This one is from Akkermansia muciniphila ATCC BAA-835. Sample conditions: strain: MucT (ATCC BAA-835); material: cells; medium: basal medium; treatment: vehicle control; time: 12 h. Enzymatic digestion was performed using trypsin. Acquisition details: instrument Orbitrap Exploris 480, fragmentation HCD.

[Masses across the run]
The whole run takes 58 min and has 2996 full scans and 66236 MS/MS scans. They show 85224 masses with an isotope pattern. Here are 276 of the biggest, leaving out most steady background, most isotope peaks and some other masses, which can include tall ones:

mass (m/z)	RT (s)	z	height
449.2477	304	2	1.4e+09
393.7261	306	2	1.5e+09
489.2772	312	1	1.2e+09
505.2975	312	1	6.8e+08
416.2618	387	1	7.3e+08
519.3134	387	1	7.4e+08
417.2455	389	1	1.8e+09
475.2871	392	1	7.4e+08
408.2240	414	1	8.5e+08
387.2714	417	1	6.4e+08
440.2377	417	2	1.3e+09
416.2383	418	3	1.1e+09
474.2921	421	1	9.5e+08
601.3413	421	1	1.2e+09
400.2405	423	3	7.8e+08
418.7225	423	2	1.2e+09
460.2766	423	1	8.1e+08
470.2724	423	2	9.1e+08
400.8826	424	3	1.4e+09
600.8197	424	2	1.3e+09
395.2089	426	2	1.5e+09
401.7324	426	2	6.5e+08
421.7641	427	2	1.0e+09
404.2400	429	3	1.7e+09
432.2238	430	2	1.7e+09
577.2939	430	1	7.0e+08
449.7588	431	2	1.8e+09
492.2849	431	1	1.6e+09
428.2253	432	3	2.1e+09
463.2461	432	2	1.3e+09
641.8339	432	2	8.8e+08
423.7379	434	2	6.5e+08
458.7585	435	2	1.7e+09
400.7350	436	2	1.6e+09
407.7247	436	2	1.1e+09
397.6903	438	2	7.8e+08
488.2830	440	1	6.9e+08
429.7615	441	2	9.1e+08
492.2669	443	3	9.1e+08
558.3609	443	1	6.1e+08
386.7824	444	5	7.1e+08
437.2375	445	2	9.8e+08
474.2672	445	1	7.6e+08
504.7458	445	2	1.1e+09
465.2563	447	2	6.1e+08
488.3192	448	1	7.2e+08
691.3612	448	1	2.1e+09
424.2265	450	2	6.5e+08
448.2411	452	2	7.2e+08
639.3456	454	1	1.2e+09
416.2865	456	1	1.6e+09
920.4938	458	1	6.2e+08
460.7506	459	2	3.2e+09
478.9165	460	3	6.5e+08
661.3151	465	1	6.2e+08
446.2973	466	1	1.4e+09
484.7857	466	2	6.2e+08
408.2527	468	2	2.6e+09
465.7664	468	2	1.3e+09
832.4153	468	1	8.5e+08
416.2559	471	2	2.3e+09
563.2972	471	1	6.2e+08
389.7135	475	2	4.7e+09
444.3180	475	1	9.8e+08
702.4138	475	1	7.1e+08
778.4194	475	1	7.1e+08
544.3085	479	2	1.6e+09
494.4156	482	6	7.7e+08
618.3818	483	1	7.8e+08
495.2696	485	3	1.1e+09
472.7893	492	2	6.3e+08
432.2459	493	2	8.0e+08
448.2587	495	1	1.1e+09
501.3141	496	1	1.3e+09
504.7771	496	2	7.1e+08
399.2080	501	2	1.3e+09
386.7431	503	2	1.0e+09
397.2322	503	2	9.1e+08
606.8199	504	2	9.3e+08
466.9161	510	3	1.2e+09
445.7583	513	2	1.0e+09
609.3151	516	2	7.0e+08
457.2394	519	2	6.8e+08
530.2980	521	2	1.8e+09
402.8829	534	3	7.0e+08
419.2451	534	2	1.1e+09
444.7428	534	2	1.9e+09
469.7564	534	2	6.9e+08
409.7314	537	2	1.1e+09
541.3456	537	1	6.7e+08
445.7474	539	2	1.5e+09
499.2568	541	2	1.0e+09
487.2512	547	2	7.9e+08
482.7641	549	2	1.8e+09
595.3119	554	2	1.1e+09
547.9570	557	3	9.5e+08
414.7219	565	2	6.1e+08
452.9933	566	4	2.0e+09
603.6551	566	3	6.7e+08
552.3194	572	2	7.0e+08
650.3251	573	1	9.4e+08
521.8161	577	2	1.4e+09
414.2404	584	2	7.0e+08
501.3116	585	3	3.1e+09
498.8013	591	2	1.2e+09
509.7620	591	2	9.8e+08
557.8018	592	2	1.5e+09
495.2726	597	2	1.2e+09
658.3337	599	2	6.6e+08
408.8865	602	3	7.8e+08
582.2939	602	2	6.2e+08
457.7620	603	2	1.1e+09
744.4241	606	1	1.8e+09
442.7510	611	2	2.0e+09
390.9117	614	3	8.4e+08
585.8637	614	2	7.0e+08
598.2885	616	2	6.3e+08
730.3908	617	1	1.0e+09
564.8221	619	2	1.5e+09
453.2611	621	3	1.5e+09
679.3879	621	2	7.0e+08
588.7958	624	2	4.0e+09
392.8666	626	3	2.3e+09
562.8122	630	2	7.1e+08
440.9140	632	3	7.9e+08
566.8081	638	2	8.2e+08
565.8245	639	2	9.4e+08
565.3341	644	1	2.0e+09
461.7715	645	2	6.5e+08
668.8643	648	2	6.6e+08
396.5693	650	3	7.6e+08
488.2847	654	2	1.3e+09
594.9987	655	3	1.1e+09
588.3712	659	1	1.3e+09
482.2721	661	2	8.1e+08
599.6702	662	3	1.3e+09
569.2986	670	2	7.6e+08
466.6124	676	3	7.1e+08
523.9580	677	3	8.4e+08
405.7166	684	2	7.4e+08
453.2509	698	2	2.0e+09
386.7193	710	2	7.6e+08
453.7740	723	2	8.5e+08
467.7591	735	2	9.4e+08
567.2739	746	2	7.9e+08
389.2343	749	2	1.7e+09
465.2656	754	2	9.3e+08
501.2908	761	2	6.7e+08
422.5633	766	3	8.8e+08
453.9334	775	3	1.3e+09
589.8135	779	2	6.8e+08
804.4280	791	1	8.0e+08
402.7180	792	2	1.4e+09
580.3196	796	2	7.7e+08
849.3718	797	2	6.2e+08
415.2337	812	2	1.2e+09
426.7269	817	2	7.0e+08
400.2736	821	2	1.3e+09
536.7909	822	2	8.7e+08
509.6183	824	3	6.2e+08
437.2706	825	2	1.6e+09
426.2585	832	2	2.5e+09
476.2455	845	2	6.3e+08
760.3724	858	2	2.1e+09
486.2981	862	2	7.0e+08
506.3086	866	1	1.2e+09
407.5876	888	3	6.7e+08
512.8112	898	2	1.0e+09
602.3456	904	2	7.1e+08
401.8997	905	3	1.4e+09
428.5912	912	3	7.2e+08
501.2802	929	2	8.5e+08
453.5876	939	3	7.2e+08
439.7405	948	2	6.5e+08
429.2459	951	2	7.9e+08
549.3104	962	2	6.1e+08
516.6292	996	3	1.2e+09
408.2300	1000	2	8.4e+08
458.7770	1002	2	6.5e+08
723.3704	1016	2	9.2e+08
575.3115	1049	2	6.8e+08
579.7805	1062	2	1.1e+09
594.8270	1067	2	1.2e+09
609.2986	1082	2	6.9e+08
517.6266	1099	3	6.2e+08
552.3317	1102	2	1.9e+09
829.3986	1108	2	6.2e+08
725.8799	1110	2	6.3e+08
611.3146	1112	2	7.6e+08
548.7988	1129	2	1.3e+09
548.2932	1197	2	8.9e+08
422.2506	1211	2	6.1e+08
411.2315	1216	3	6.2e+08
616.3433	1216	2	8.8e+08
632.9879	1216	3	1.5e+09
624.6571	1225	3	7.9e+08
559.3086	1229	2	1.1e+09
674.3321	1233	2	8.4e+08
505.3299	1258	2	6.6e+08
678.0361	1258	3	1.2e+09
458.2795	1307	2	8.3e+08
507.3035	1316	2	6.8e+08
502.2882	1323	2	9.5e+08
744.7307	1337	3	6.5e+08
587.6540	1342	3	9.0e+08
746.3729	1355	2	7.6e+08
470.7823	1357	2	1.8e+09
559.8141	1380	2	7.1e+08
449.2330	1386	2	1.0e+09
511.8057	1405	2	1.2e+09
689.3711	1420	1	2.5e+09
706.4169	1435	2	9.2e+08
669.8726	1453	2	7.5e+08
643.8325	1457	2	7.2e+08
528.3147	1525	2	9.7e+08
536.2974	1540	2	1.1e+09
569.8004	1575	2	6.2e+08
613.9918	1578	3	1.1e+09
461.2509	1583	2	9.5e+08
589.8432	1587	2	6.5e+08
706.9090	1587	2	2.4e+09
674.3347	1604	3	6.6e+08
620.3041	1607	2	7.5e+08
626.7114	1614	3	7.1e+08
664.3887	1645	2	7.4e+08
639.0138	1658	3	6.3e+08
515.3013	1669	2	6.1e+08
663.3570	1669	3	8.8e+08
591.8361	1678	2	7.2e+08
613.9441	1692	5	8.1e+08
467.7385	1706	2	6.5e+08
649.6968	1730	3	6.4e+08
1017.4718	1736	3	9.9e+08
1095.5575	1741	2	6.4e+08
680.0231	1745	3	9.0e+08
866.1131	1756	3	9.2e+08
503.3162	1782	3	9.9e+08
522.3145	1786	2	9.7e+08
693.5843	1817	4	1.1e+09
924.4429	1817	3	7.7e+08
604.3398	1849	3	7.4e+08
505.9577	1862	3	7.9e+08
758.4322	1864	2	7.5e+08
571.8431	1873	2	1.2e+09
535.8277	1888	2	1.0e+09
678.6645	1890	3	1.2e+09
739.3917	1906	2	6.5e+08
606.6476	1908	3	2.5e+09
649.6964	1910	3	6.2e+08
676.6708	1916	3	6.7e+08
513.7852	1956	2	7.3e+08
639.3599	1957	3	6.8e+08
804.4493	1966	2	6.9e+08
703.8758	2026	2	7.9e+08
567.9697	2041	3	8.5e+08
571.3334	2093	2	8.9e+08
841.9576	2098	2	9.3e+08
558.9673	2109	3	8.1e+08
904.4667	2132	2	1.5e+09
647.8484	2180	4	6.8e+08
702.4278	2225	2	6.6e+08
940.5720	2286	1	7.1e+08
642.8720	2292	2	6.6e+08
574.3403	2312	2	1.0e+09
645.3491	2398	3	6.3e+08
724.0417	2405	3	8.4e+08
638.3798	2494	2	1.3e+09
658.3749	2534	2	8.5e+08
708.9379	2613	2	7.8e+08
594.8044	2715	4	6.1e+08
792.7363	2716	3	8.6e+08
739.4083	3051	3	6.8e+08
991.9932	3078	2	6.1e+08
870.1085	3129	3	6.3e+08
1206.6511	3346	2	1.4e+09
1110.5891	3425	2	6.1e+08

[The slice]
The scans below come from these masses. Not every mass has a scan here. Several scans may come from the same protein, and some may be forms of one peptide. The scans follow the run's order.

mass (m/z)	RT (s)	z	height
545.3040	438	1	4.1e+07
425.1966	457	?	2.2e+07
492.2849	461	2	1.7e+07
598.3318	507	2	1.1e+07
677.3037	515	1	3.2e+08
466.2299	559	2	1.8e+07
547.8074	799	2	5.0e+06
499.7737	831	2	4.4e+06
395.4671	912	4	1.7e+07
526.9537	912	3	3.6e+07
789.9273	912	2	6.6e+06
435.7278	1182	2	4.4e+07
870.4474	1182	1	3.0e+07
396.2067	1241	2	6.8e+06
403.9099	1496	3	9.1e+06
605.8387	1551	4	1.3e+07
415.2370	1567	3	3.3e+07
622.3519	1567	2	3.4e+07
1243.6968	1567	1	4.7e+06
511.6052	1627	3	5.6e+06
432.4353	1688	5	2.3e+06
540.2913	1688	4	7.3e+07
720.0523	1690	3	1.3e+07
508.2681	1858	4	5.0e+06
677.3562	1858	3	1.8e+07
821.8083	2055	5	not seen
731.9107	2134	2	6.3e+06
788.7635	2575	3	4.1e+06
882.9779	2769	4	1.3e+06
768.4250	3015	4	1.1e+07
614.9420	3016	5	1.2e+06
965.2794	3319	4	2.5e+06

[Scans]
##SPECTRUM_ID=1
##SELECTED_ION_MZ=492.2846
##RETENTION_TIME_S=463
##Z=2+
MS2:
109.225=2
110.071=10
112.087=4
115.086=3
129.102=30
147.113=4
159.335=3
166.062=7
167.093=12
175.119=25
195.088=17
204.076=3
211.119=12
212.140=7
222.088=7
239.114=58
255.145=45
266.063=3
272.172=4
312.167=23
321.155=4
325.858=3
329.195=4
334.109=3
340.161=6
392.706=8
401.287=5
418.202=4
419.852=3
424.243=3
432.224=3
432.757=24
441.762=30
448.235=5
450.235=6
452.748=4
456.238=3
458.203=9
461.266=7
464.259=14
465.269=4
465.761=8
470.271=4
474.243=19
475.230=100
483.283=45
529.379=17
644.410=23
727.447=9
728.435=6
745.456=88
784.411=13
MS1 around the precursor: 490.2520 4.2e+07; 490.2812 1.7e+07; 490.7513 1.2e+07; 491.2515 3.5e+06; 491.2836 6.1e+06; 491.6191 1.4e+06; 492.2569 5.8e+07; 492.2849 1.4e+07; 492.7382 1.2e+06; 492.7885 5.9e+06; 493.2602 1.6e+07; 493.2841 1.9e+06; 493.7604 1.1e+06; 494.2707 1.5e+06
Annotation: immonium H 110.071; immonium R-NH3 112.087; y1 175.119; a2 211.119; b2 239.114; a3 312.167; b3 340.161; y3 401.287; y7-H2O++ 432.757; y7++ 441.762; precursor-H2O++ 483.283; y4 529.379; y5 644.410; y6-H2O 727.447; y6-NH3 728.435; y6 745.456
ID: THTDKILR
Est. probability: 0.99
Close rivals: none
From: DNA polymerase III subunit gamma/tau (dnaX, B2URG8)

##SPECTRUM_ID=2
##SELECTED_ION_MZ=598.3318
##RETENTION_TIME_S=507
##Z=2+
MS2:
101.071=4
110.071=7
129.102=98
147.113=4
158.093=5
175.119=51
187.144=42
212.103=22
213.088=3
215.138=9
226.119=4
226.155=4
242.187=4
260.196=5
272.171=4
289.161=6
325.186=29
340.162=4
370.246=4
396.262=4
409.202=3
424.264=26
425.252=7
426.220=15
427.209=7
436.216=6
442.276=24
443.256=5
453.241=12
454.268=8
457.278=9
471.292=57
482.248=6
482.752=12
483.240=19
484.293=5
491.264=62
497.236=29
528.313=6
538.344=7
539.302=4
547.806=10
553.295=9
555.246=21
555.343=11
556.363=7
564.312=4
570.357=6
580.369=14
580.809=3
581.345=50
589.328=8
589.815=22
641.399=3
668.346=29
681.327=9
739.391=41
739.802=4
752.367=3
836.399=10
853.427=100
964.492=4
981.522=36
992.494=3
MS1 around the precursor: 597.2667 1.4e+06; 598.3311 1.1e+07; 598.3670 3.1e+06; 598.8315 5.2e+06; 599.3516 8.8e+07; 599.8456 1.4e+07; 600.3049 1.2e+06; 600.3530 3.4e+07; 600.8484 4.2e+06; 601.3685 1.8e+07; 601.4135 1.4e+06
Annotation: immonium H 110.071; y1-NH3 158.093; y1 175.119; a2 187.144; b2 215.138; internal-LK 242.187; y2 289.161; y3 426.220; b4 457.278; y8-NH3++ 482.752; y8++ 491.264; b5 528.313; y9++ 547.806; precursor-H2O++ 589.328; precursor-NH3++ 589.815; b6 641.399; y5 668.346; y6 739.391; y7-NH3 836.399; y7 853.427; y8-NH3 964.492; y8 981.522
ID: TLKNAIEHNR
Est. probability: 0.99
Close rivals: none
From: DNA polymerase III subunit gamma/tau (dnaX, B2URG8)

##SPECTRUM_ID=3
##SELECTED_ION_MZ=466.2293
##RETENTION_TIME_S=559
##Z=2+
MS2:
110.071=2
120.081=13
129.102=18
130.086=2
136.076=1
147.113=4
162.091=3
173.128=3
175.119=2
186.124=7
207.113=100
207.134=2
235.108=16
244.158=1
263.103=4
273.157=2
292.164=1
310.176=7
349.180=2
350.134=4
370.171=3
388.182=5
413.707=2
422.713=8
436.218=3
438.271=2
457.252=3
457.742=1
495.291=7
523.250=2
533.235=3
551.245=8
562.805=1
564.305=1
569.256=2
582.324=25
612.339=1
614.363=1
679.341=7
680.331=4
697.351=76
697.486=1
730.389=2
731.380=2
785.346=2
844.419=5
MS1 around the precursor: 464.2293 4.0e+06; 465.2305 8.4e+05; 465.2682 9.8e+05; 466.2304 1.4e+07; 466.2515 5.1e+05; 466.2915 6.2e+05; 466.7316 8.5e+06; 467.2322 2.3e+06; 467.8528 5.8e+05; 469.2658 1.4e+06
Annotation: immonium F 120.081; y1-H2O 129.102; y1-NH3 130.086; immonium Y 136.076; y1 147.113; internal-GK 186.124; a2 207.113; b2 235.108; internal-FD 263.103; internal-SGK 273.157; y2-H2O 292.164; y2 310.176; y6++ 349.180; b3 350.134; internal-DSGK 388.182; y7-H2O++ 413.707; y7++ 422.713; internal-SGKY 436.218; y3 438.271; y4 495.291; y5 582.324; y6-H2O 679.341; y6-NH3 680.331; y6 697.351; b7 785.346; y7 844.419
ID: SFDSGKYK
Est. probability: 0.99
Close rivals: none
From: Uncharacterized protein (Amuc_1128, B2UR69)

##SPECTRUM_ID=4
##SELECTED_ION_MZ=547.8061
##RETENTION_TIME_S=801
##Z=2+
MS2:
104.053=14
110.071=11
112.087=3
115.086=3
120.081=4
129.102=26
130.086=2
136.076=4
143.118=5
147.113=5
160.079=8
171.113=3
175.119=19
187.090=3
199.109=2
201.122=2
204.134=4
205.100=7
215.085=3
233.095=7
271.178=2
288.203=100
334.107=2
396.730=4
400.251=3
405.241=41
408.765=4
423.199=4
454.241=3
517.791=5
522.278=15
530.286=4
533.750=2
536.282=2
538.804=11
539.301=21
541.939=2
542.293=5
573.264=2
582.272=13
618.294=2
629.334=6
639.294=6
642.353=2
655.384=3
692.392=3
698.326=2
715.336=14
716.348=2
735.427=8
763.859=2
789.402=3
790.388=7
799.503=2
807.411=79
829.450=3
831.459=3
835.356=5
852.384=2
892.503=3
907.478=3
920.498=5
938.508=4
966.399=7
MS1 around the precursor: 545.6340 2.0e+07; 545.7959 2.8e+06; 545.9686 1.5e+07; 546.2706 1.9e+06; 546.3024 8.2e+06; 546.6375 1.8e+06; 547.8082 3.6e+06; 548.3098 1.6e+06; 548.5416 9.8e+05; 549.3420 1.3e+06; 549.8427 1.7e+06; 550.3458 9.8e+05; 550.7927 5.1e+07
Annotation: immonium H 110.071; immonium R-NH3 112.087; a2 143.118; b2 171.113; y1 175.119; y2-NH3 271.178; y2 288.203; y6-NH3++ 396.730; y6++ 405.241; b4 423.199; y7-NH3++ 454.241; internal-DHIR 522.278; b5 536.282; precursor-H2O++ 538.804; y5-NH3 655.384; b7-H2O 789.402; b7-NH3 790.388; b7 807.411; a8 892.503; y7-NH3 907.478; b8 920.498
ID: GIDHIRDLR
Est. probability: 0.99
Close rivals: none
From: DNA polymerase III subunit gamma/tau (dnaX, B2URG8)

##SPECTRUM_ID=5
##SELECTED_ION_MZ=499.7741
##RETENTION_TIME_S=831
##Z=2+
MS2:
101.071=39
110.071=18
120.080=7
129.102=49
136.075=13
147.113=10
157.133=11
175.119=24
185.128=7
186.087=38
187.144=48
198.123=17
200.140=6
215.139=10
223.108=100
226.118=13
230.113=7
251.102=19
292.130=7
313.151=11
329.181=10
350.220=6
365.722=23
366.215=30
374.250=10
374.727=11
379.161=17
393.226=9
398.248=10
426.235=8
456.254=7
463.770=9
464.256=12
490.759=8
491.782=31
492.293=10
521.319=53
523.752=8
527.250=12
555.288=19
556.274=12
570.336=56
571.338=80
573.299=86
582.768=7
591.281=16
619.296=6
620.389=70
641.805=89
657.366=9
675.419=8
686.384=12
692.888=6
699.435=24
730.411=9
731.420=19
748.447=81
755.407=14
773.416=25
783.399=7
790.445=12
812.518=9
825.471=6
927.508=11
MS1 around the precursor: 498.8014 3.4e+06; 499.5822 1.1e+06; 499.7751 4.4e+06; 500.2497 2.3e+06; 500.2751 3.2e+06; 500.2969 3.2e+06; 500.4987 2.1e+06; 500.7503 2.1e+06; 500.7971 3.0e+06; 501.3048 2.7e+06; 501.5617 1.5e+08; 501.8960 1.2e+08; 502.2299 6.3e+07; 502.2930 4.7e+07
Annotation: immonium Q 101.071; immonium F 120.080; y1-H2O 129.102; immonium Y 136.075; y1 147.113; a2 223.108; b2 251.102; y6-NH3++ 366.215; y3 374.250; y6++ 374.727; b3 379.161; y7++ 456.254; y4 521.319; y5 620.389; y6-NH3 731.420; y6 748.447
ID: SYQVFARK
Est. probability: 0.99
Close rivals: none
From: DNA polymerase III subunit gamma/tau (dnaX, B2URG8)

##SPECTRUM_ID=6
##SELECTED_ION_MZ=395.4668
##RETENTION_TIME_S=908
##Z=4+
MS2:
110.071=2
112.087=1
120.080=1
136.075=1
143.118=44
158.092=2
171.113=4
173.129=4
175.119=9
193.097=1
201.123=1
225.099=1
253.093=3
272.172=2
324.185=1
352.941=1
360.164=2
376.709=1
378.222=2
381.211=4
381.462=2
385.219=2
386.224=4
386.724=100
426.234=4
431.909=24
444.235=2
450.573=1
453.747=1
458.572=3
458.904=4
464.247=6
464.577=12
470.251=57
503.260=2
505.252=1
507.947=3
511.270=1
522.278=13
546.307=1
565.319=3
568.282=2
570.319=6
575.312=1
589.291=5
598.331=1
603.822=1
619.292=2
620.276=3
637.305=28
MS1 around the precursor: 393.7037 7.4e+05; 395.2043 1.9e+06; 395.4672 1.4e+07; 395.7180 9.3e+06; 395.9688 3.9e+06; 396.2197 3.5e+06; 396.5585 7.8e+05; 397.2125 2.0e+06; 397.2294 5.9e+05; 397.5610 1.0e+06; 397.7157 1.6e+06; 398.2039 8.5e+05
Annotation: immonium H 110.071; immonium R-NH3 112.087; a2 143.118; y1-NH3 158.092; b2 171.113; y1 175.119; internal-DH-CO 225.099; internal-DH 253.093; y10++++ 324.185; y11++++ 352.941; y12++++ 381.211; y12++++ isotope 381.462; internal-IRD 385.219; y9+++ 386.224; y6++ 386.724; y10+++ 431.909; y7++ 444.235; y11+++ 470.251; y4 503.260; y12+++ 507.947; internal-DHIR 522.278; y9-NH3++ 570.319
ID: GIDHIRDLRDNVR
Est. probability: 0.99
Close rivals: none
From: DNA polymerase III subunit gamma/tau (dnaX, B2URG8)

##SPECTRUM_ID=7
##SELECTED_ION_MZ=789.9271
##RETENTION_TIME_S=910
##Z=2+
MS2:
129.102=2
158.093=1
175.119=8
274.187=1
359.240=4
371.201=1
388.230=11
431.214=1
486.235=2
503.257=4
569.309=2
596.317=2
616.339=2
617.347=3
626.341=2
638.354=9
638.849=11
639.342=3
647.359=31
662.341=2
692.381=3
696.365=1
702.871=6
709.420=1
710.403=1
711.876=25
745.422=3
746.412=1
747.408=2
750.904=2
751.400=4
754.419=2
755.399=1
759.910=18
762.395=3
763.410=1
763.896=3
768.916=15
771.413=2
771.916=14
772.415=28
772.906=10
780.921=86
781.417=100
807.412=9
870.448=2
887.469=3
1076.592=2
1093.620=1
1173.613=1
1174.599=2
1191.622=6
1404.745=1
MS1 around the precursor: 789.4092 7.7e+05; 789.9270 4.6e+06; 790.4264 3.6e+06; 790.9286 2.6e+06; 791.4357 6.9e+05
Against scan 4, the neutral mass is about 484.24 Da heavier. The peaks in common include that scan's b7 and y1. Shifted by that mass, divided by the ion's charge: that scan's b8 to 1404.745 (b12 here), y6++ to 647.359 (y10++ here).
Annotation: y1-NH3 158.093; y1 175.119; y2 274.187; y3-NH3 371.201; y3 388.230; y4-NH3 486.235; y4 503.257; b10++ 596.317; y10-H2O++ 638.354; y10-NH3++ 638.849; y10++ 647.359; b6 692.381; y11-NH3++ 696.365; b12++ 702.871; precursor-H2O++ 780.921; precursor-NH3++ 781.417; b7 807.412; y7-NH3 870.448; y7 887.469; b9 1076.592; b10-H2O 1173.613; b10-NH3 1174.599; b10 1191.622; b12 1404.745
ID: GIDHIRDLRDNVR
Est. probability: 0.98
Close rivals: none
From: DNA polymerase III subunit gamma/tau (dnaX, B2URG8)

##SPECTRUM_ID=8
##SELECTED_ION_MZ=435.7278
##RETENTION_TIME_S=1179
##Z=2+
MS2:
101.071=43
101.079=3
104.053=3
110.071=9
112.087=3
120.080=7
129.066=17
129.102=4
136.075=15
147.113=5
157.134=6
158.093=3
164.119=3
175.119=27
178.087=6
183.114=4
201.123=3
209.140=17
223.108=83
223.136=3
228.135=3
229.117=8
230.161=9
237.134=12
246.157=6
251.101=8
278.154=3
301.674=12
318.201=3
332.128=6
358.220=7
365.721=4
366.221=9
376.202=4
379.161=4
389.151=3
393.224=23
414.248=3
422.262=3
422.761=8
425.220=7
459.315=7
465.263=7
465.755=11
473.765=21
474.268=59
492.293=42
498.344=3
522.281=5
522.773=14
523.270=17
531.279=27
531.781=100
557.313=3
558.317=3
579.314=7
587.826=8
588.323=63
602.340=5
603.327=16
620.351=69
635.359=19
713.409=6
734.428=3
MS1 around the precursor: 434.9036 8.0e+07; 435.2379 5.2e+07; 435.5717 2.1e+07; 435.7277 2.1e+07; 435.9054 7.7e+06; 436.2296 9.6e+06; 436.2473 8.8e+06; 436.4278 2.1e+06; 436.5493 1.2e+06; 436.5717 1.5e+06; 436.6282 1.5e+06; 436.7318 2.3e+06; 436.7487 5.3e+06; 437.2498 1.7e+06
Relative to scan 5, this peptide measures about 128.09 Da lighter. The peaks in common include scan 5's b2 and b3. Moved by the same mass: that scan's y3 to 246.157 (y2 here), y4 to 393.224 (y3 here), y5 to 492.293 (y4 here), y6 to 620.351 (y5 here).
Annotation: immonium Q 101.071; immonium R-NH3 112.087; immonium F 120.080; immonium Y 136.075; y1-NH3 158.093; y1 175.119; a2 223.108; y2 246.157; b2 251.101; y3-NH3 376.202; b3 379.161; y3 393.224; y4 492.293; y5-NH3 603.327; y5 620.351
ID: SYQVFAR
Est. probability: 0.99
Close rivals: none
From: DNA polymerase III subunit gamma/tau (dnaX, B2URG8)

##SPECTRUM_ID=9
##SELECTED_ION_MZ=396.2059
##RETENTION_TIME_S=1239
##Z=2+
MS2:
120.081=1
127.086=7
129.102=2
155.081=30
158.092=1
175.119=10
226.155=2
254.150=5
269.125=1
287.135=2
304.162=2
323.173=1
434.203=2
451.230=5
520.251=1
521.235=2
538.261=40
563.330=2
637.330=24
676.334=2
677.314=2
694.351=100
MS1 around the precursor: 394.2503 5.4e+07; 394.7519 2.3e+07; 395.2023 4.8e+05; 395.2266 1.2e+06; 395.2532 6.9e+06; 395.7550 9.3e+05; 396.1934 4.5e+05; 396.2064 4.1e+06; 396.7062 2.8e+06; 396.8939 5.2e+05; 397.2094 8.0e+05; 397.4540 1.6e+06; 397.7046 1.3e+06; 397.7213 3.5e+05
Annotation: no assignments
ID: none found

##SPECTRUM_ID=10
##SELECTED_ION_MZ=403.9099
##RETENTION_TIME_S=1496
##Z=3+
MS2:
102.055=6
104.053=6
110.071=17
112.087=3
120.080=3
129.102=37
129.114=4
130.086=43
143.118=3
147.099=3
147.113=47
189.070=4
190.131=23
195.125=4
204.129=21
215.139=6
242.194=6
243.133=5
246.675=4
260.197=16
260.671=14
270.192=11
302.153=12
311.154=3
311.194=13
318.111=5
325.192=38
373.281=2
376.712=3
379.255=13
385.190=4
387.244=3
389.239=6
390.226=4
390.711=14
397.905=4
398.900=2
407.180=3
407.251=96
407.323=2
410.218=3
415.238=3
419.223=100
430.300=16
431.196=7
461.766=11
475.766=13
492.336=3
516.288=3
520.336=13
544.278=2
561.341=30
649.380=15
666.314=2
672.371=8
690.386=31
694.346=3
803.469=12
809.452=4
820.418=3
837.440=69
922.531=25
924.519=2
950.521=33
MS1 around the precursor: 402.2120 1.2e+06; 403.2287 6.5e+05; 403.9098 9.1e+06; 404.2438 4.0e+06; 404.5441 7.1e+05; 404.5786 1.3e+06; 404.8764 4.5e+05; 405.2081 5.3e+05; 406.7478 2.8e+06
Annotation: immonium E 102.055; immonium M 104.053; immonium H 110.071; immonium R-NH3 112.087; y1-H2O 129.102; a1 129.114; y1-NH3 130.086; y1 147.113; internal-MG 189.070; b3-H2O++ 195.125; b3++ 204.129; internal-LE-CO 215.139; a2 242.194; internal-LE 243.133; y2 260.197; b4++ 260.671; b2 270.192; internal-MGL 302.153; internal-EMG 318.111; b5++ 325.192; y3 373.281; a3 379.255; b3-H2O 389.239; b3-NH3 390.226; b6++ 390.711; precursor-H2O+++ 397.905; b3 407.251; b7-H2O++ 410.218; internal-MGLI 415.238; b7++ 419.223; y4 430.300; internal-LEMG 431.196; y8-H2O++ 461.766; b8++ 475.766; a4 492.336; b4 520.336; y5 561.341; b5 649.380; y6-H2O 672.371; y6 690.386; y7 803.469; b7-NH3 820.418; b7 837.440; a8 922.531; b8 950.521
ID: RLHLEMGLIK
Est. probability: 0.99
Close rivals: none
From: DNA polymerase III subunit gamma/tau (dnaX, B2URG8)

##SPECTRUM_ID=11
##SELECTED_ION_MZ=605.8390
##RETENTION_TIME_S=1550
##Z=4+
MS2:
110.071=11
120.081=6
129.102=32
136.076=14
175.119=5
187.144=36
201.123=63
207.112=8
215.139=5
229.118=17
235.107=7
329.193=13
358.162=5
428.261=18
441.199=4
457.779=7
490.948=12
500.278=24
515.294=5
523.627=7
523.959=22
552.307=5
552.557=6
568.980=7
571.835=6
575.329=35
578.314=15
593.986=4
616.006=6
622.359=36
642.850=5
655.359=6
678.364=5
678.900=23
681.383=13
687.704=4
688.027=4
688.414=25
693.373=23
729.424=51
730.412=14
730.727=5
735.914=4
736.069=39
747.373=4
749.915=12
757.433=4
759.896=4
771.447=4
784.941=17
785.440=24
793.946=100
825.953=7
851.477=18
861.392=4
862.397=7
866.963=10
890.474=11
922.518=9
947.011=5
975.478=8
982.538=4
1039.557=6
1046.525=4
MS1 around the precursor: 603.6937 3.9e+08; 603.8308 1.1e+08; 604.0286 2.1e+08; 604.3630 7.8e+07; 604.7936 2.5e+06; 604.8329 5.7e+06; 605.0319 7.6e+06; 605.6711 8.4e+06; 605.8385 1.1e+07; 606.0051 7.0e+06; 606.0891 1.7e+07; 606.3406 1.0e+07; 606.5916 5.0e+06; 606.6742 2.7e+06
Annotation: immonium H 110.071; immonium F 120.081; immonium Y 136.076; y1 175.119; a2 187.144; internal-AY-CO 207.112; b2 215.139; internal-AY 235.107; y3 329.193; y4 428.261; b13+++ 500.278; b14+++ 523.959; y19++++ 552.307; y19++++ isotope 552.557; y5 575.329; b15+++ 578.314; y15+++ 593.986; b16+++ 616.006; y17+++ 655.359; b12++ 681.383; y6 688.414; y18+++ 693.373; y19+++ 736.069; b13++ 749.915; b14++ 785.440; y14++ 825.953; y7 851.477; b15++ 866.963; y15++ 890.474; y8 922.518; y16++ 947.011; y17++ 982.538; y18++ 1039.557
ID: TLKNAIEHNRLAHAYLFVGPR
Est. probability: 0.99
Close rivals: none
From: DNA polymerase III subunit gamma/tau (dnaX, B2URG8)

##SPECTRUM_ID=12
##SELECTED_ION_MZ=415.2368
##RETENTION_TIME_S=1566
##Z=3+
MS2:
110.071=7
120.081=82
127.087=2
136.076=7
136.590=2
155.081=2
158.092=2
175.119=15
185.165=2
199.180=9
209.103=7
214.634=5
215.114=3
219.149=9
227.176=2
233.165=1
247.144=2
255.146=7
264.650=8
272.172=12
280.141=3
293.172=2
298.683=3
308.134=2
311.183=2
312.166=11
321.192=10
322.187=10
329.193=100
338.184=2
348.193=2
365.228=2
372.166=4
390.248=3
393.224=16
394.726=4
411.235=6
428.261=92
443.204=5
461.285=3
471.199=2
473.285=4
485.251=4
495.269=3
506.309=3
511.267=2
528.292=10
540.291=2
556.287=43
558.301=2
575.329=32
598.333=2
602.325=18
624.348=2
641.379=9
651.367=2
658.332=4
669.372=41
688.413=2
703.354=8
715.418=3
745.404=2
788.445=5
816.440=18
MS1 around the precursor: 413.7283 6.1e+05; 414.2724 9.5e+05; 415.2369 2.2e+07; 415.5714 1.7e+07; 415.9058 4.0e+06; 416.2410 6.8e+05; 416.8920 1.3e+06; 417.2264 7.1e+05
Against scan 11, the neutral mass is about 1176.64 Da lighter. The peaks in common include scan 11's y1, y3, y4, y5 and y6.
Annotation: immonium H 110.071; immonium F 120.081; internal-GP-CO 127.087; immonium Y 136.076; y2++ 136.590; internal-GP 155.081; y1-NH3 158.092; y1 175.119; internal-AH 209.103; y4++ 214.634; internal-FV-CO 219.149; internal-FV 247.144; y2-NH3 255.146; y2 272.172; internal-AHA 280.141; y3-H2O 311.183; y3-NH3 312.166; b3 322.187; y3 329.193; internal-AYL 348.193; a4 365.228; internal-HAY 372.166; b4 393.224; y4-NH3 411.235; y4 428.261; internal-AHAY 443.204; internal-HAYL 485.251; a5 528.292; b5 556.287; y5-NH3 558.301; y5 575.329; a6 641.379; b6-H2O 651.367; b6 669.372; y6 688.413; a7 788.445; b7 816.440
ID: LAHAYLFVGPR
Est. probability: 0.99
Close rivals: none
From: DNA polymerase III subunit gamma/tau (dnaX, B2URG8)

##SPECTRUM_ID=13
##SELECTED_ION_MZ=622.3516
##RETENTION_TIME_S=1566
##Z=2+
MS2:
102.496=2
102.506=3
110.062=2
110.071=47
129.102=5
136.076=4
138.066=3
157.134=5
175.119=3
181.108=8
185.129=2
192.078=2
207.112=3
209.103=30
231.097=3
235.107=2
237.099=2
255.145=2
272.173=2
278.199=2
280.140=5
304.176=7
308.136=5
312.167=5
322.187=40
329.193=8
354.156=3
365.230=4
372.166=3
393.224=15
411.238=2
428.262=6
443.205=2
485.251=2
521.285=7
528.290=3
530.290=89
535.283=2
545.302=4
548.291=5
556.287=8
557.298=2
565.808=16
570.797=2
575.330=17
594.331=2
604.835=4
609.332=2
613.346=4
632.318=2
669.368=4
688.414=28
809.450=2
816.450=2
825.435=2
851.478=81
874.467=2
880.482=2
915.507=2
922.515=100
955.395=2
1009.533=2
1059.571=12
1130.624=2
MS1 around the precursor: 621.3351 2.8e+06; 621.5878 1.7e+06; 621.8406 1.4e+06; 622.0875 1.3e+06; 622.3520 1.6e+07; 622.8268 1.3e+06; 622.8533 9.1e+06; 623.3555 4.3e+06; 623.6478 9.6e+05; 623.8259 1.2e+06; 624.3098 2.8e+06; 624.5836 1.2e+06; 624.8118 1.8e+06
The same neutral mass as scan 12, in a different charge state and at about the same time. Recurring here: scan 12's b6, b7, y1, y2, y3, y4, y5 and y6.
Annotation: immonium H 110.071; immonium Y 136.076; a2 157.134; y1 175.119; internal-AH-CO 181.108; b2 185.129; internal-AY-CO 207.112; internal-AH 209.103; internal-AY 235.107; y2-NH3 255.145; y2 272.173; internal-AHA 280.140; b3-H2O 304.176; y3-NH3 312.167; b3 322.187; y3 329.193; a4 365.230; internal-HAY 372.166; b4 393.224; y4-NH3 411.238; y4 428.262; internal-AHAY 443.205; internal-HAYL 485.251; a5 528.290; y9++ 530.290; b5 556.287; y10-NH3++ 557.298; y10++ 565.808; y5 575.330; precursor-H2O++ 613.346; b6 669.368; y6 688.414; b7 816.450; y7 851.478; b8 915.507; y8 922.515; y9 1059.571; y10 1130.624
ID: LAHAYLFVGPR
Est. probability: 0.99
Close rivals: none
From: DNA polymerase III subunit gamma/tau (dnaX, B2URG8)

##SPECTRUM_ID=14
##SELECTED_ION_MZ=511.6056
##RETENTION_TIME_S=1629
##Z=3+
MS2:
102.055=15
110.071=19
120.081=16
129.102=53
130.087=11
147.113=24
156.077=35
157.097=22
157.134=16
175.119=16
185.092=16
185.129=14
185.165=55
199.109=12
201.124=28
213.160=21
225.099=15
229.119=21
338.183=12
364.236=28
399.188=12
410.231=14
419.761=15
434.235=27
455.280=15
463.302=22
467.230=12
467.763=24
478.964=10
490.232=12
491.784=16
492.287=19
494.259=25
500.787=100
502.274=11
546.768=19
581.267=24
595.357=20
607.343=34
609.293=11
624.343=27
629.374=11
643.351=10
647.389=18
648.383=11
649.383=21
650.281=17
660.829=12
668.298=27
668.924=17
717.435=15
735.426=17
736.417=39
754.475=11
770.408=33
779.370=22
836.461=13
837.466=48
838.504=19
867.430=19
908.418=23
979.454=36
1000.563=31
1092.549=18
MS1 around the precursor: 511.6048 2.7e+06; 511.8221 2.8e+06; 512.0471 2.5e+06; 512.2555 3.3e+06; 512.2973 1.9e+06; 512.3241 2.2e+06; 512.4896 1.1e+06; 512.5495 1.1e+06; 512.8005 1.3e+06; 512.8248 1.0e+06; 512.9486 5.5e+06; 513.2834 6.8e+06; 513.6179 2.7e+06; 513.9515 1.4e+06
Annotation: immonium E 102.055; y1 175.119; a2 185.165; b2 213.160; y8++ 490.232; y9++ 546.768; y11++ 660.829; b7-H2O 736.417; y6 779.370; b8-H2O 837.466; y7 908.418; y8 979.454; y9 1092.549
ID: LVEVLAETEDKMR
Est. probability: 0.99
Close rivals: none
From: DNA polymerase III subunit gamma/tau (dnaX, B2URG8)
Likely interfering peptide: SHLENSPYLEAFK [z=3] - y1 147.113; b2 225.099; b3 338.183; y4 494.259; b5 581.267; y5 607.343; b6 668.298; y6 770.408

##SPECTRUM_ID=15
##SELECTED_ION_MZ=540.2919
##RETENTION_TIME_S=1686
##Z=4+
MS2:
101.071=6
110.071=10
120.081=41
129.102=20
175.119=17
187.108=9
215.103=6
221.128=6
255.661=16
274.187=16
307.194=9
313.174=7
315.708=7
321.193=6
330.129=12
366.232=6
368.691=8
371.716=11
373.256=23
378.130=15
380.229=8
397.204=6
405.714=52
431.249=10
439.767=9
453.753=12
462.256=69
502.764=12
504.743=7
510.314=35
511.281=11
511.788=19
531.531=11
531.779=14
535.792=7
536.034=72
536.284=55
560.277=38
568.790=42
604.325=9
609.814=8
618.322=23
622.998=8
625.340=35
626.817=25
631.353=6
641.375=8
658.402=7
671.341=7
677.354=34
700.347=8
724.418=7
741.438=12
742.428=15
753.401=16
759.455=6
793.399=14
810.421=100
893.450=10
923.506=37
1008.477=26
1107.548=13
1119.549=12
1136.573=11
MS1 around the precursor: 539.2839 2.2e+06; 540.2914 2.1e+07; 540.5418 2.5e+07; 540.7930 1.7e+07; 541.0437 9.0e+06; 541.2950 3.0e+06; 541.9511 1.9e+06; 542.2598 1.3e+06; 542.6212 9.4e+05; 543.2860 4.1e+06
Annotation: immonium Q 101.071; immonium H 110.071; immonium F 120.081; y1 175.119; internal-DV-CO 187.108; internal-DV 215.103; y4++ 255.661; y2 274.187; y5++ 313.174; b5-NH3++ 321.193; internal-DDV 330.129; y6-NH3++ 368.691; b6-NH3++ 371.716; y3 373.256; internal-FDD 378.130; b6++ 380.229; y7-NH3++ 397.204; y7++ 405.714; y8++ 462.256; b8-NH3++ 502.764; y4 510.314; b8++ 511.281; y9++ 511.788; precursor-H2O++++ 535.792; precursor-NH3++++ 536.034; precursor-NH3++++ isotope 536.284; b9-NH3++ 560.277; b9++ 568.790; b10-NH3++ 609.814; b10++ 618.322; y16+++ 622.998; y5 625.340; y11++ 626.817; b5-NH3 641.375; b5 658.402; y17+++ 677.354; y12++ 700.347; b6-H2O 741.438; b6-NH3 742.428; y6 753.401; b6 759.455; y7-NH3 793.399; y7 810.421; b15++ 893.450; y8 923.506; b9-NH3 1119.549; b9 1136.573
ID: KYRPLTFDDVLGQDHVVR
Est. probability: 0.99
Close rivals: none
From: DNA polymerase III subunit gamma/tau (dnaX, B2URG8)

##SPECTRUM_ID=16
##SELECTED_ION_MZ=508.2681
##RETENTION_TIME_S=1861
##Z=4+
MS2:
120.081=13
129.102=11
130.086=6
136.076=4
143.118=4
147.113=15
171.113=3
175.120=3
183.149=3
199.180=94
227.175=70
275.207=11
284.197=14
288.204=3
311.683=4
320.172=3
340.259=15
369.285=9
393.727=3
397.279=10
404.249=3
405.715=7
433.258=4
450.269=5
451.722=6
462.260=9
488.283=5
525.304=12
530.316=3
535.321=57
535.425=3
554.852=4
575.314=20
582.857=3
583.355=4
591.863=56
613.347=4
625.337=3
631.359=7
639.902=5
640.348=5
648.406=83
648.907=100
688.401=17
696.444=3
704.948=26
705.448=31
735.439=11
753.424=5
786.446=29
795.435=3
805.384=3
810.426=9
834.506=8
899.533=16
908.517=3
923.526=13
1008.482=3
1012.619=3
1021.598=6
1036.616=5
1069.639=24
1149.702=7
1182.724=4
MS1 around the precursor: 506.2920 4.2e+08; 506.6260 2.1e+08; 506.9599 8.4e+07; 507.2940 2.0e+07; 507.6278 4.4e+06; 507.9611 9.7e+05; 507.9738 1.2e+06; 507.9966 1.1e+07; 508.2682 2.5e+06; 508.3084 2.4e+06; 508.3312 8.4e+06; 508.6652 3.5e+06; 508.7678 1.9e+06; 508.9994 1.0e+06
Relative to scan 15, this peptide measures about 128.10 Da lighter. The peaks in common include scan 15's y1, y5, y7, y7++ and y8++. Shifted by that mass: that scan's b5 to 530.316 (b4 here), b6 to 631.359 (b5 here), b9 to 1008.482 (b8 here).
Annotation: immonium F 120.081; immonium Y 136.076; y1 175.120; b2 320.172; y7++ 405.715; y8++ 462.260; b4 530.316; b5-H2O 613.347; y5 625.337; b5 631.359; y7 810.426; b8 1008.482
ID: YRPLTFDDVLGQDHVVR
Est. probability: 0.90
Close rivals: none
From: DNA polymerase III subunit gamma/tau (dnaX, B2URG8)
Likely interfering peptide: ILLLGILPREEKK [z=3] - y1 147.113; b2 227.175; y2 275.207; b3 340.259; y3 404.249; y6 786.446; y7 899.533; y8 1012.619; y9 1069.639; y10 1182.724

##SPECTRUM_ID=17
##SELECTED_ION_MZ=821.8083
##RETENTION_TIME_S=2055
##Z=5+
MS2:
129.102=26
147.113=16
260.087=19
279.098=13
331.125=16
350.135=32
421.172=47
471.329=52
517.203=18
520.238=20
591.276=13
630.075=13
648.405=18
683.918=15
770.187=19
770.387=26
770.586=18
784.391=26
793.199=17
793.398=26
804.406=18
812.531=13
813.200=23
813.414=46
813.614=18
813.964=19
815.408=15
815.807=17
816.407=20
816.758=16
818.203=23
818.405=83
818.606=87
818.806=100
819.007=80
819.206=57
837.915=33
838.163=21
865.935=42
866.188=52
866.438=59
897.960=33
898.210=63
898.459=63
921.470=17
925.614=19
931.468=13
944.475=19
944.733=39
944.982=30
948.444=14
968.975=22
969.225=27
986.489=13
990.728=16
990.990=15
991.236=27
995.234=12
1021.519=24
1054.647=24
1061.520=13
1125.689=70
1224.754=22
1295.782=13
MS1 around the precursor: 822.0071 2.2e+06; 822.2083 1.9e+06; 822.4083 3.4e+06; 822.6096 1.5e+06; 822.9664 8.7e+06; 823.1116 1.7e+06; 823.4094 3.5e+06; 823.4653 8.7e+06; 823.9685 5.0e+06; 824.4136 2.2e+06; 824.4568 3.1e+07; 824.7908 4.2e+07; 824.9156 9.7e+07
Annotation: no assignments
ID: unidentified

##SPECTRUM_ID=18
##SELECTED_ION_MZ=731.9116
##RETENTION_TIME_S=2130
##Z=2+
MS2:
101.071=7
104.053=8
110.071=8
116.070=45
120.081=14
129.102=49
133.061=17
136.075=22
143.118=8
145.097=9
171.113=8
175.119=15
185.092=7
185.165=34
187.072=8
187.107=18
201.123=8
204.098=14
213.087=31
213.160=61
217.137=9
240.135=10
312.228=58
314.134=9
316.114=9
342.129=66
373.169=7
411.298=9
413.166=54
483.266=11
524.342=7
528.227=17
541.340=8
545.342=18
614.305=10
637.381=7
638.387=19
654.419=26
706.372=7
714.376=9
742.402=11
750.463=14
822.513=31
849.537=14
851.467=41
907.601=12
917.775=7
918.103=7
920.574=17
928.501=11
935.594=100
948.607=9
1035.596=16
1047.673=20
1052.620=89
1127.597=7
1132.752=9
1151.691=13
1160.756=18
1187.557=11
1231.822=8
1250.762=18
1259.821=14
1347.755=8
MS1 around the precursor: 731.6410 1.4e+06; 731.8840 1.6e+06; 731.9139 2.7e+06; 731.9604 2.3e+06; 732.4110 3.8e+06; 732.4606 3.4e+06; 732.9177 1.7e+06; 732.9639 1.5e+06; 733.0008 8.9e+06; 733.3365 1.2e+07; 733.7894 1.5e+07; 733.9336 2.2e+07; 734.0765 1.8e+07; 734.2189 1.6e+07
Annotation: y1 116.070; y2 187.107; internal-DEA 316.114; internal-PDE 342.129; y4-H2O 413.166; y5 528.227; b5 541.340; b6-NH3 637.381; b6 654.419; b8 822.513; a9 907.601; b9 935.594; b13 1347.755
ID: ALLKDLPALPDEAP
Est. probability: 0.90
Close rivals: none
From: Uncharacterized protein (Amuc_1128, B2UR69)
Likely interfering peptide: VIVVPGRLVNIVAN [z=2] - y1 133.061; y2 204.098; b2 213.160; b3 312.228; b4 411.298; b10 1047.673; y10 1052.620; y11 1151.691; b11 1160.756; y12 1250.762; b12 1259.821

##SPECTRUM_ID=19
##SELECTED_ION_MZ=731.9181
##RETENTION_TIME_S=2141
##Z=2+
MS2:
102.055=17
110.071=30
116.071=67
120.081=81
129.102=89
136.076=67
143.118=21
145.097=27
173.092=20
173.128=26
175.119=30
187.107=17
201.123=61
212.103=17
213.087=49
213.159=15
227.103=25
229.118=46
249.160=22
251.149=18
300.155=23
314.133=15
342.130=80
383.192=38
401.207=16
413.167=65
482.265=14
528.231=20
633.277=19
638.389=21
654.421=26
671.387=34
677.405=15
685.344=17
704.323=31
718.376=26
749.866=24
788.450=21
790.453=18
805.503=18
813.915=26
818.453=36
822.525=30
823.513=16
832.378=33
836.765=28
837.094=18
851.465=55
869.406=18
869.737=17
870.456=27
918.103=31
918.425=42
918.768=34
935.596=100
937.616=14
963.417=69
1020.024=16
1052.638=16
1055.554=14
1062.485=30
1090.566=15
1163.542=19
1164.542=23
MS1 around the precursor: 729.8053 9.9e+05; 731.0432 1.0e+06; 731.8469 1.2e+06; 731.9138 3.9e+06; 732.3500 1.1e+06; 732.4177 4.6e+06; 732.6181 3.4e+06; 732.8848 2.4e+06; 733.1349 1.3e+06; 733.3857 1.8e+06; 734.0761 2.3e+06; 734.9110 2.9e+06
The same precursor as scan 18 and at about the same time. Shared peaks include that scan's b6, b9, y1, y2 and y5.
Annotation: immonium E 102.055; y1 116.071; y2 187.107; y4-H2O 413.167; y5 528.231; b6 654.421; b9 935.596
ID: ALLKDLPALPDEAP
Est. probability: 0.90
Close rivals: none
From: Uncharacterized protein (Amuc_1128, B2UR69)

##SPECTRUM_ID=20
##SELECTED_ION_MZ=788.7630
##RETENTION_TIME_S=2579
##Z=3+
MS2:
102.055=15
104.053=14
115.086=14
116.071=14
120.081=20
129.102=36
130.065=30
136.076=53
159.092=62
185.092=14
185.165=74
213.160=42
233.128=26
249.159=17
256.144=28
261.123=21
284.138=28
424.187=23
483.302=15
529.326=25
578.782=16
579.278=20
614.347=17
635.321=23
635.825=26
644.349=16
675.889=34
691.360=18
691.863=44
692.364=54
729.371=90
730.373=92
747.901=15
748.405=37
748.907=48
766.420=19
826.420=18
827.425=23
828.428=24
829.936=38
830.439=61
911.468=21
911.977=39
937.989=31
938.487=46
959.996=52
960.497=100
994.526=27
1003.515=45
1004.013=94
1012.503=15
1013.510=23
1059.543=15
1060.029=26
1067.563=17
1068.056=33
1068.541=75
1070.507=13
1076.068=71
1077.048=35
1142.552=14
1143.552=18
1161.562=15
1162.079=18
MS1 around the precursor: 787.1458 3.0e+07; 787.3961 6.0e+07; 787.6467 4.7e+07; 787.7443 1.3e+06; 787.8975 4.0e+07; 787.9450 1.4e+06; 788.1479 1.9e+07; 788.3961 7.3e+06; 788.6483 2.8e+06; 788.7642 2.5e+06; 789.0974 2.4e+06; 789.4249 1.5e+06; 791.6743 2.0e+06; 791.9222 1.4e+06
Annotation: immonium E 102.055; immonium M 104.053; immonium F 120.081; y1-H2O 129.102; immonium Y 136.076; a2 185.165; b2 213.160; y13++ 766.420; b14++ 829.936; b14++ isotope 830.439; y16++ 937.989; y16++ isotope 938.487; b16++ 960.497; y17++ 994.526; y18-NH3++ 1067.563; y18-NH3++ isotope 1068.056; y18++ 1076.068
ID: IVYIDEVHMLTKESFNALLK with an M+1 precursor
Est. probability: 0.80
Close rivals: none
From: DNA polymerase III subunit gamma/tau (dnaX, B2URG8), if the peptide is right

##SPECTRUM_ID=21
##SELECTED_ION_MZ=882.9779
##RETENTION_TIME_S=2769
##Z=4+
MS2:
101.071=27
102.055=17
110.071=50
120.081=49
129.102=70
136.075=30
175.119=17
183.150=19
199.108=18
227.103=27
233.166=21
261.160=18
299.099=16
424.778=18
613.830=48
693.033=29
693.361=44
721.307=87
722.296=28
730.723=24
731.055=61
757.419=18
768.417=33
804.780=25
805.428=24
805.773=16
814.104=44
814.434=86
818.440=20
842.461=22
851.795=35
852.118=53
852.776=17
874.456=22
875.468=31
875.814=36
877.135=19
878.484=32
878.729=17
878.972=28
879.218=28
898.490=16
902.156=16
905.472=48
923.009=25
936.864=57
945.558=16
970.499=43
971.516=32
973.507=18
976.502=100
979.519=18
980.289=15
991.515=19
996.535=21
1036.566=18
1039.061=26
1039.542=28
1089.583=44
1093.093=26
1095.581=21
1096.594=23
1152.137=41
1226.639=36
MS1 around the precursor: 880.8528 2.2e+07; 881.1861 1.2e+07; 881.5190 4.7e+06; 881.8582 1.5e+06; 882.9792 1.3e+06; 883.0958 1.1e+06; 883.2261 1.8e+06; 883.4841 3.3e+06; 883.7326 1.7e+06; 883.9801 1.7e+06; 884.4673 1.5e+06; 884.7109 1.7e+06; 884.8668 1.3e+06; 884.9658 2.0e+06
Annotation: immonium Q 101.071; immonium E 102.055; immonium H 110.071; immonium F 120.081; y1 175.119; y12++ 613.830; b17+++ 693.033; b17+++ isotope 693.361; b5 721.307; b18+++ 730.723; b18+++ isotope 731.055; b19+++ 768.417; b20+++ 814.104; b20+++ isotope 814.434; y8 818.440; b21+++ 851.795; b22+++ 875.468; precursor-H2O++++ 878.484; precursor-NH3++++ 878.729; precursor-NH3++++ isotope 878.972; precursor-NH3++++ 2nd isotope 879.218; y9 905.472; y26+++ 936.864; b16++ 970.499; y10 976.502; y11 1089.583; b18++ 1095.581; b19++ 1152.137; y12 1226.639
ID: C(pam)QRFDLRPIPSEIIAEHLLHIASAEGVSLSR
Est. probability: 0.35
Close rivals: none
From: DNA polymerase III subunit gamma/tau (dnaX, B2URG8), if the peptide is right

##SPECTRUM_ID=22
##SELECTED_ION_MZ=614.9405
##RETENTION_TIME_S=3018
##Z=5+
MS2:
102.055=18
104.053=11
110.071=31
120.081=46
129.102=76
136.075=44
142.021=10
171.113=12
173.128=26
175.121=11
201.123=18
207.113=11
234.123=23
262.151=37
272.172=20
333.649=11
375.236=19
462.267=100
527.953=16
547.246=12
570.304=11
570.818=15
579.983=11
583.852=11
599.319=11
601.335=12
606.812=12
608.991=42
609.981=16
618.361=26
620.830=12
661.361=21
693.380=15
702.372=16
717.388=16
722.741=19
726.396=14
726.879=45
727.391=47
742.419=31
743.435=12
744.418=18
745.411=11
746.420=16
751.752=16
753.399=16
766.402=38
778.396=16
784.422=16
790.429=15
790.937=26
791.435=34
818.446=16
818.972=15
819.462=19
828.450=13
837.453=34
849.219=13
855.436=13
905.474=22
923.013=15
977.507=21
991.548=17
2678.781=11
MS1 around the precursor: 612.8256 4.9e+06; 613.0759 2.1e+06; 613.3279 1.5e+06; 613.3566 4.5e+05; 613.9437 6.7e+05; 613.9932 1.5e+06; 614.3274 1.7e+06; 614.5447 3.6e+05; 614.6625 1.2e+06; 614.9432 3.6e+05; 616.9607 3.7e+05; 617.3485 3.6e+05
Annotation: immonium E 102.055; immonium H 110.071; immonium F 120.081; y1 175.121; y2 262.151; y3 375.236; y4 462.267; y6-NH3 601.335; y6 618.361; b17+++ 661.361; b19+++ 722.741; b6 742.419; b20+++ 751.752; y8 818.446; b23+++ 837.453; y9 905.474; b16++ 923.013; b17++ 991.548
ID: FDLRPIPSEIIAEHLLHIASAEGVSLSR
Est. probability: 0.85
Close rivals: none
From: DNA polymerase III subunit gamma/tau (dnaX, B2URG8)

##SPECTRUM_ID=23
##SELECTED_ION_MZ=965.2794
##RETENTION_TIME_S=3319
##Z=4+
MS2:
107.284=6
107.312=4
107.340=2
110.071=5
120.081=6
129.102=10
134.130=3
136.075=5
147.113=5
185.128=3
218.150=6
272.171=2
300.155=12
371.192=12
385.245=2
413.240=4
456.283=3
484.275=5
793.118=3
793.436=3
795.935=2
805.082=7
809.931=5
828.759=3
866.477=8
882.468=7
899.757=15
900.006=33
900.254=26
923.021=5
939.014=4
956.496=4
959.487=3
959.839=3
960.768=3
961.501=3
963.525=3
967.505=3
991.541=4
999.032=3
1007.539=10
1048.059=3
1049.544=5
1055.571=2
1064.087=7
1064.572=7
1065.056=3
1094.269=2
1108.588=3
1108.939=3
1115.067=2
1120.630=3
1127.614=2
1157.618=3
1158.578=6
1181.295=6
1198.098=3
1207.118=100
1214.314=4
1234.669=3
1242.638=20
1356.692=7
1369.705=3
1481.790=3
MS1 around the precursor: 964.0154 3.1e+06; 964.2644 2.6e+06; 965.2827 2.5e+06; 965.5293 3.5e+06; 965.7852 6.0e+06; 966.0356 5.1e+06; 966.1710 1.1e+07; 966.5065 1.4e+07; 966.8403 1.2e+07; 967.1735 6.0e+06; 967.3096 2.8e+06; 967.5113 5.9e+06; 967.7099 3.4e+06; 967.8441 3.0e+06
Annotation: immonium H 110.071; immonium F 120.081; y1-H2O 129.102; y1 147.113; y2 218.150; y23+++ 793.118; b14++ 809.931; b15++ 866.477; y18++ 882.468; y34++++ 899.757; y34++++ isotope 900.006; y34++++ 2nd isotope 900.254; b16++ 923.021; y19++ 939.014; precursor-H2O++++ 960.768; b17++ 991.541; y20-NH3++ 999.032; y20++ 1007.539; b9 1055.571; y21++ 1064.087; b31+++ 1108.588; y22++ 1120.630; b32+++ 1157.618; b33+++ 1181.295; b34+++ 1214.314; b13 1481.790
ID: FDLRPIPSEIIAEHLLHIASAEGVSLSREAAFAVAK
Est. probability: 0.90
Close rivals: none
From: DNA polymerase III subunit gamma/tau (dnaX, B2URG8)
Likely interfering peptide: IADLAPSMTALDSIKASMLGMYEKLAR [z=3] - b2 185.128; b3 300.155; b4 413.240; b5 484.275; y8 967.505; y12 1369.705

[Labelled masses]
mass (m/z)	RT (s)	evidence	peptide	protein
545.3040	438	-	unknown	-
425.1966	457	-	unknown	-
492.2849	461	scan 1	THTDKILR	dnaX
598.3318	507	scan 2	TLKNAIEHNR	dnaX
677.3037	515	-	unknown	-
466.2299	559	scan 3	SFDSGKYK	Uncharacterized protein (B2UR69)
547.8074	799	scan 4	GIDHIRDLR	dnaX
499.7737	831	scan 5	SYQVFARK	dnaX
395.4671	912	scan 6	GIDHIRDLRDNVR	dnaX
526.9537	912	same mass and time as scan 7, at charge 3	GIDHIRDLRDNVR	dnaX
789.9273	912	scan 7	GIDHIRDLRDNVR	dnaX
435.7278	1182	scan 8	SYQVFAR	dnaX
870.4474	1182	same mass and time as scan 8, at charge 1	SYQVFAR	dnaX
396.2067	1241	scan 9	unknown	-
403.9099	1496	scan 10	RLHLEMGLIK	dnaX
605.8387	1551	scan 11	TLKNAIEHNRLAHAYLFVGPR	dnaX
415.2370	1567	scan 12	LAHAYLFVGPR	dnaX
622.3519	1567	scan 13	LAHAYLFVGPR	dnaX
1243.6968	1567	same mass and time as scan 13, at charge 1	LAHAYLFVGPR	dnaX
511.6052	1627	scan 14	LVEVLAETEDKMR	dnaX
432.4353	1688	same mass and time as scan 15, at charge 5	KYRPLTFDDVLGQDHVVR	dnaX
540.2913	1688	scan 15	KYRPLTFDDVLGQDHVVR	dnaX
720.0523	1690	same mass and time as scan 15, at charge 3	KYRPLTFDDVLGQDHVVR	dnaX
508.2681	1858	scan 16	YRPLTFDDVLGQDHVVR	dnaX
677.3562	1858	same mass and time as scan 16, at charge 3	YRPLTFDDVLGQDHVVR	dnaX
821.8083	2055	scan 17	unknown	-
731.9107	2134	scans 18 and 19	ALLKDLPALPDEAP	Uncharacterized protein (B2UR69)
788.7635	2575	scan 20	IVYIDEVHMLTKESFNALLK with an M+1 precursor (uncertain)	dnaX, if the peptide is right
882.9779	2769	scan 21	C(pam)QRFDLRPIPSEIIAEHLLHIASAEGVSLSR (only a guess)	dnaX, if the peptide is right
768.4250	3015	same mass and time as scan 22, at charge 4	FDLRPIPSEIIAEHLLHIASAEGVSLSR	dnaX
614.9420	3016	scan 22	FDLRPIPSEIIAEHLLHIASAEGVSLSR	dnaX
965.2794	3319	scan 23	FDLRPIPSEIIAEHLLHIASAEGVSLSREAAFAVAK	dnaX

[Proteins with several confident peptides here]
- Scans 1, 2, 4, 5, 6, 7, 8, 10, 11, 12, 13, 14, 15, 16, 22 and 23: 14 peptides of DNA polymerase III subunit gamma/tau (dnaX, B2URG8). These scans cover residues 2-47, 100-112, 173-208, 321-341 and 347-356 of its 732 residues. Scans 20 and 21 may belong here too.
- Scans 3, 18 and 19: 2 peptides of Uncharacterized protein (Amuc_1128, B2UR69). These scans cover residues 66-87 of its 87 residues.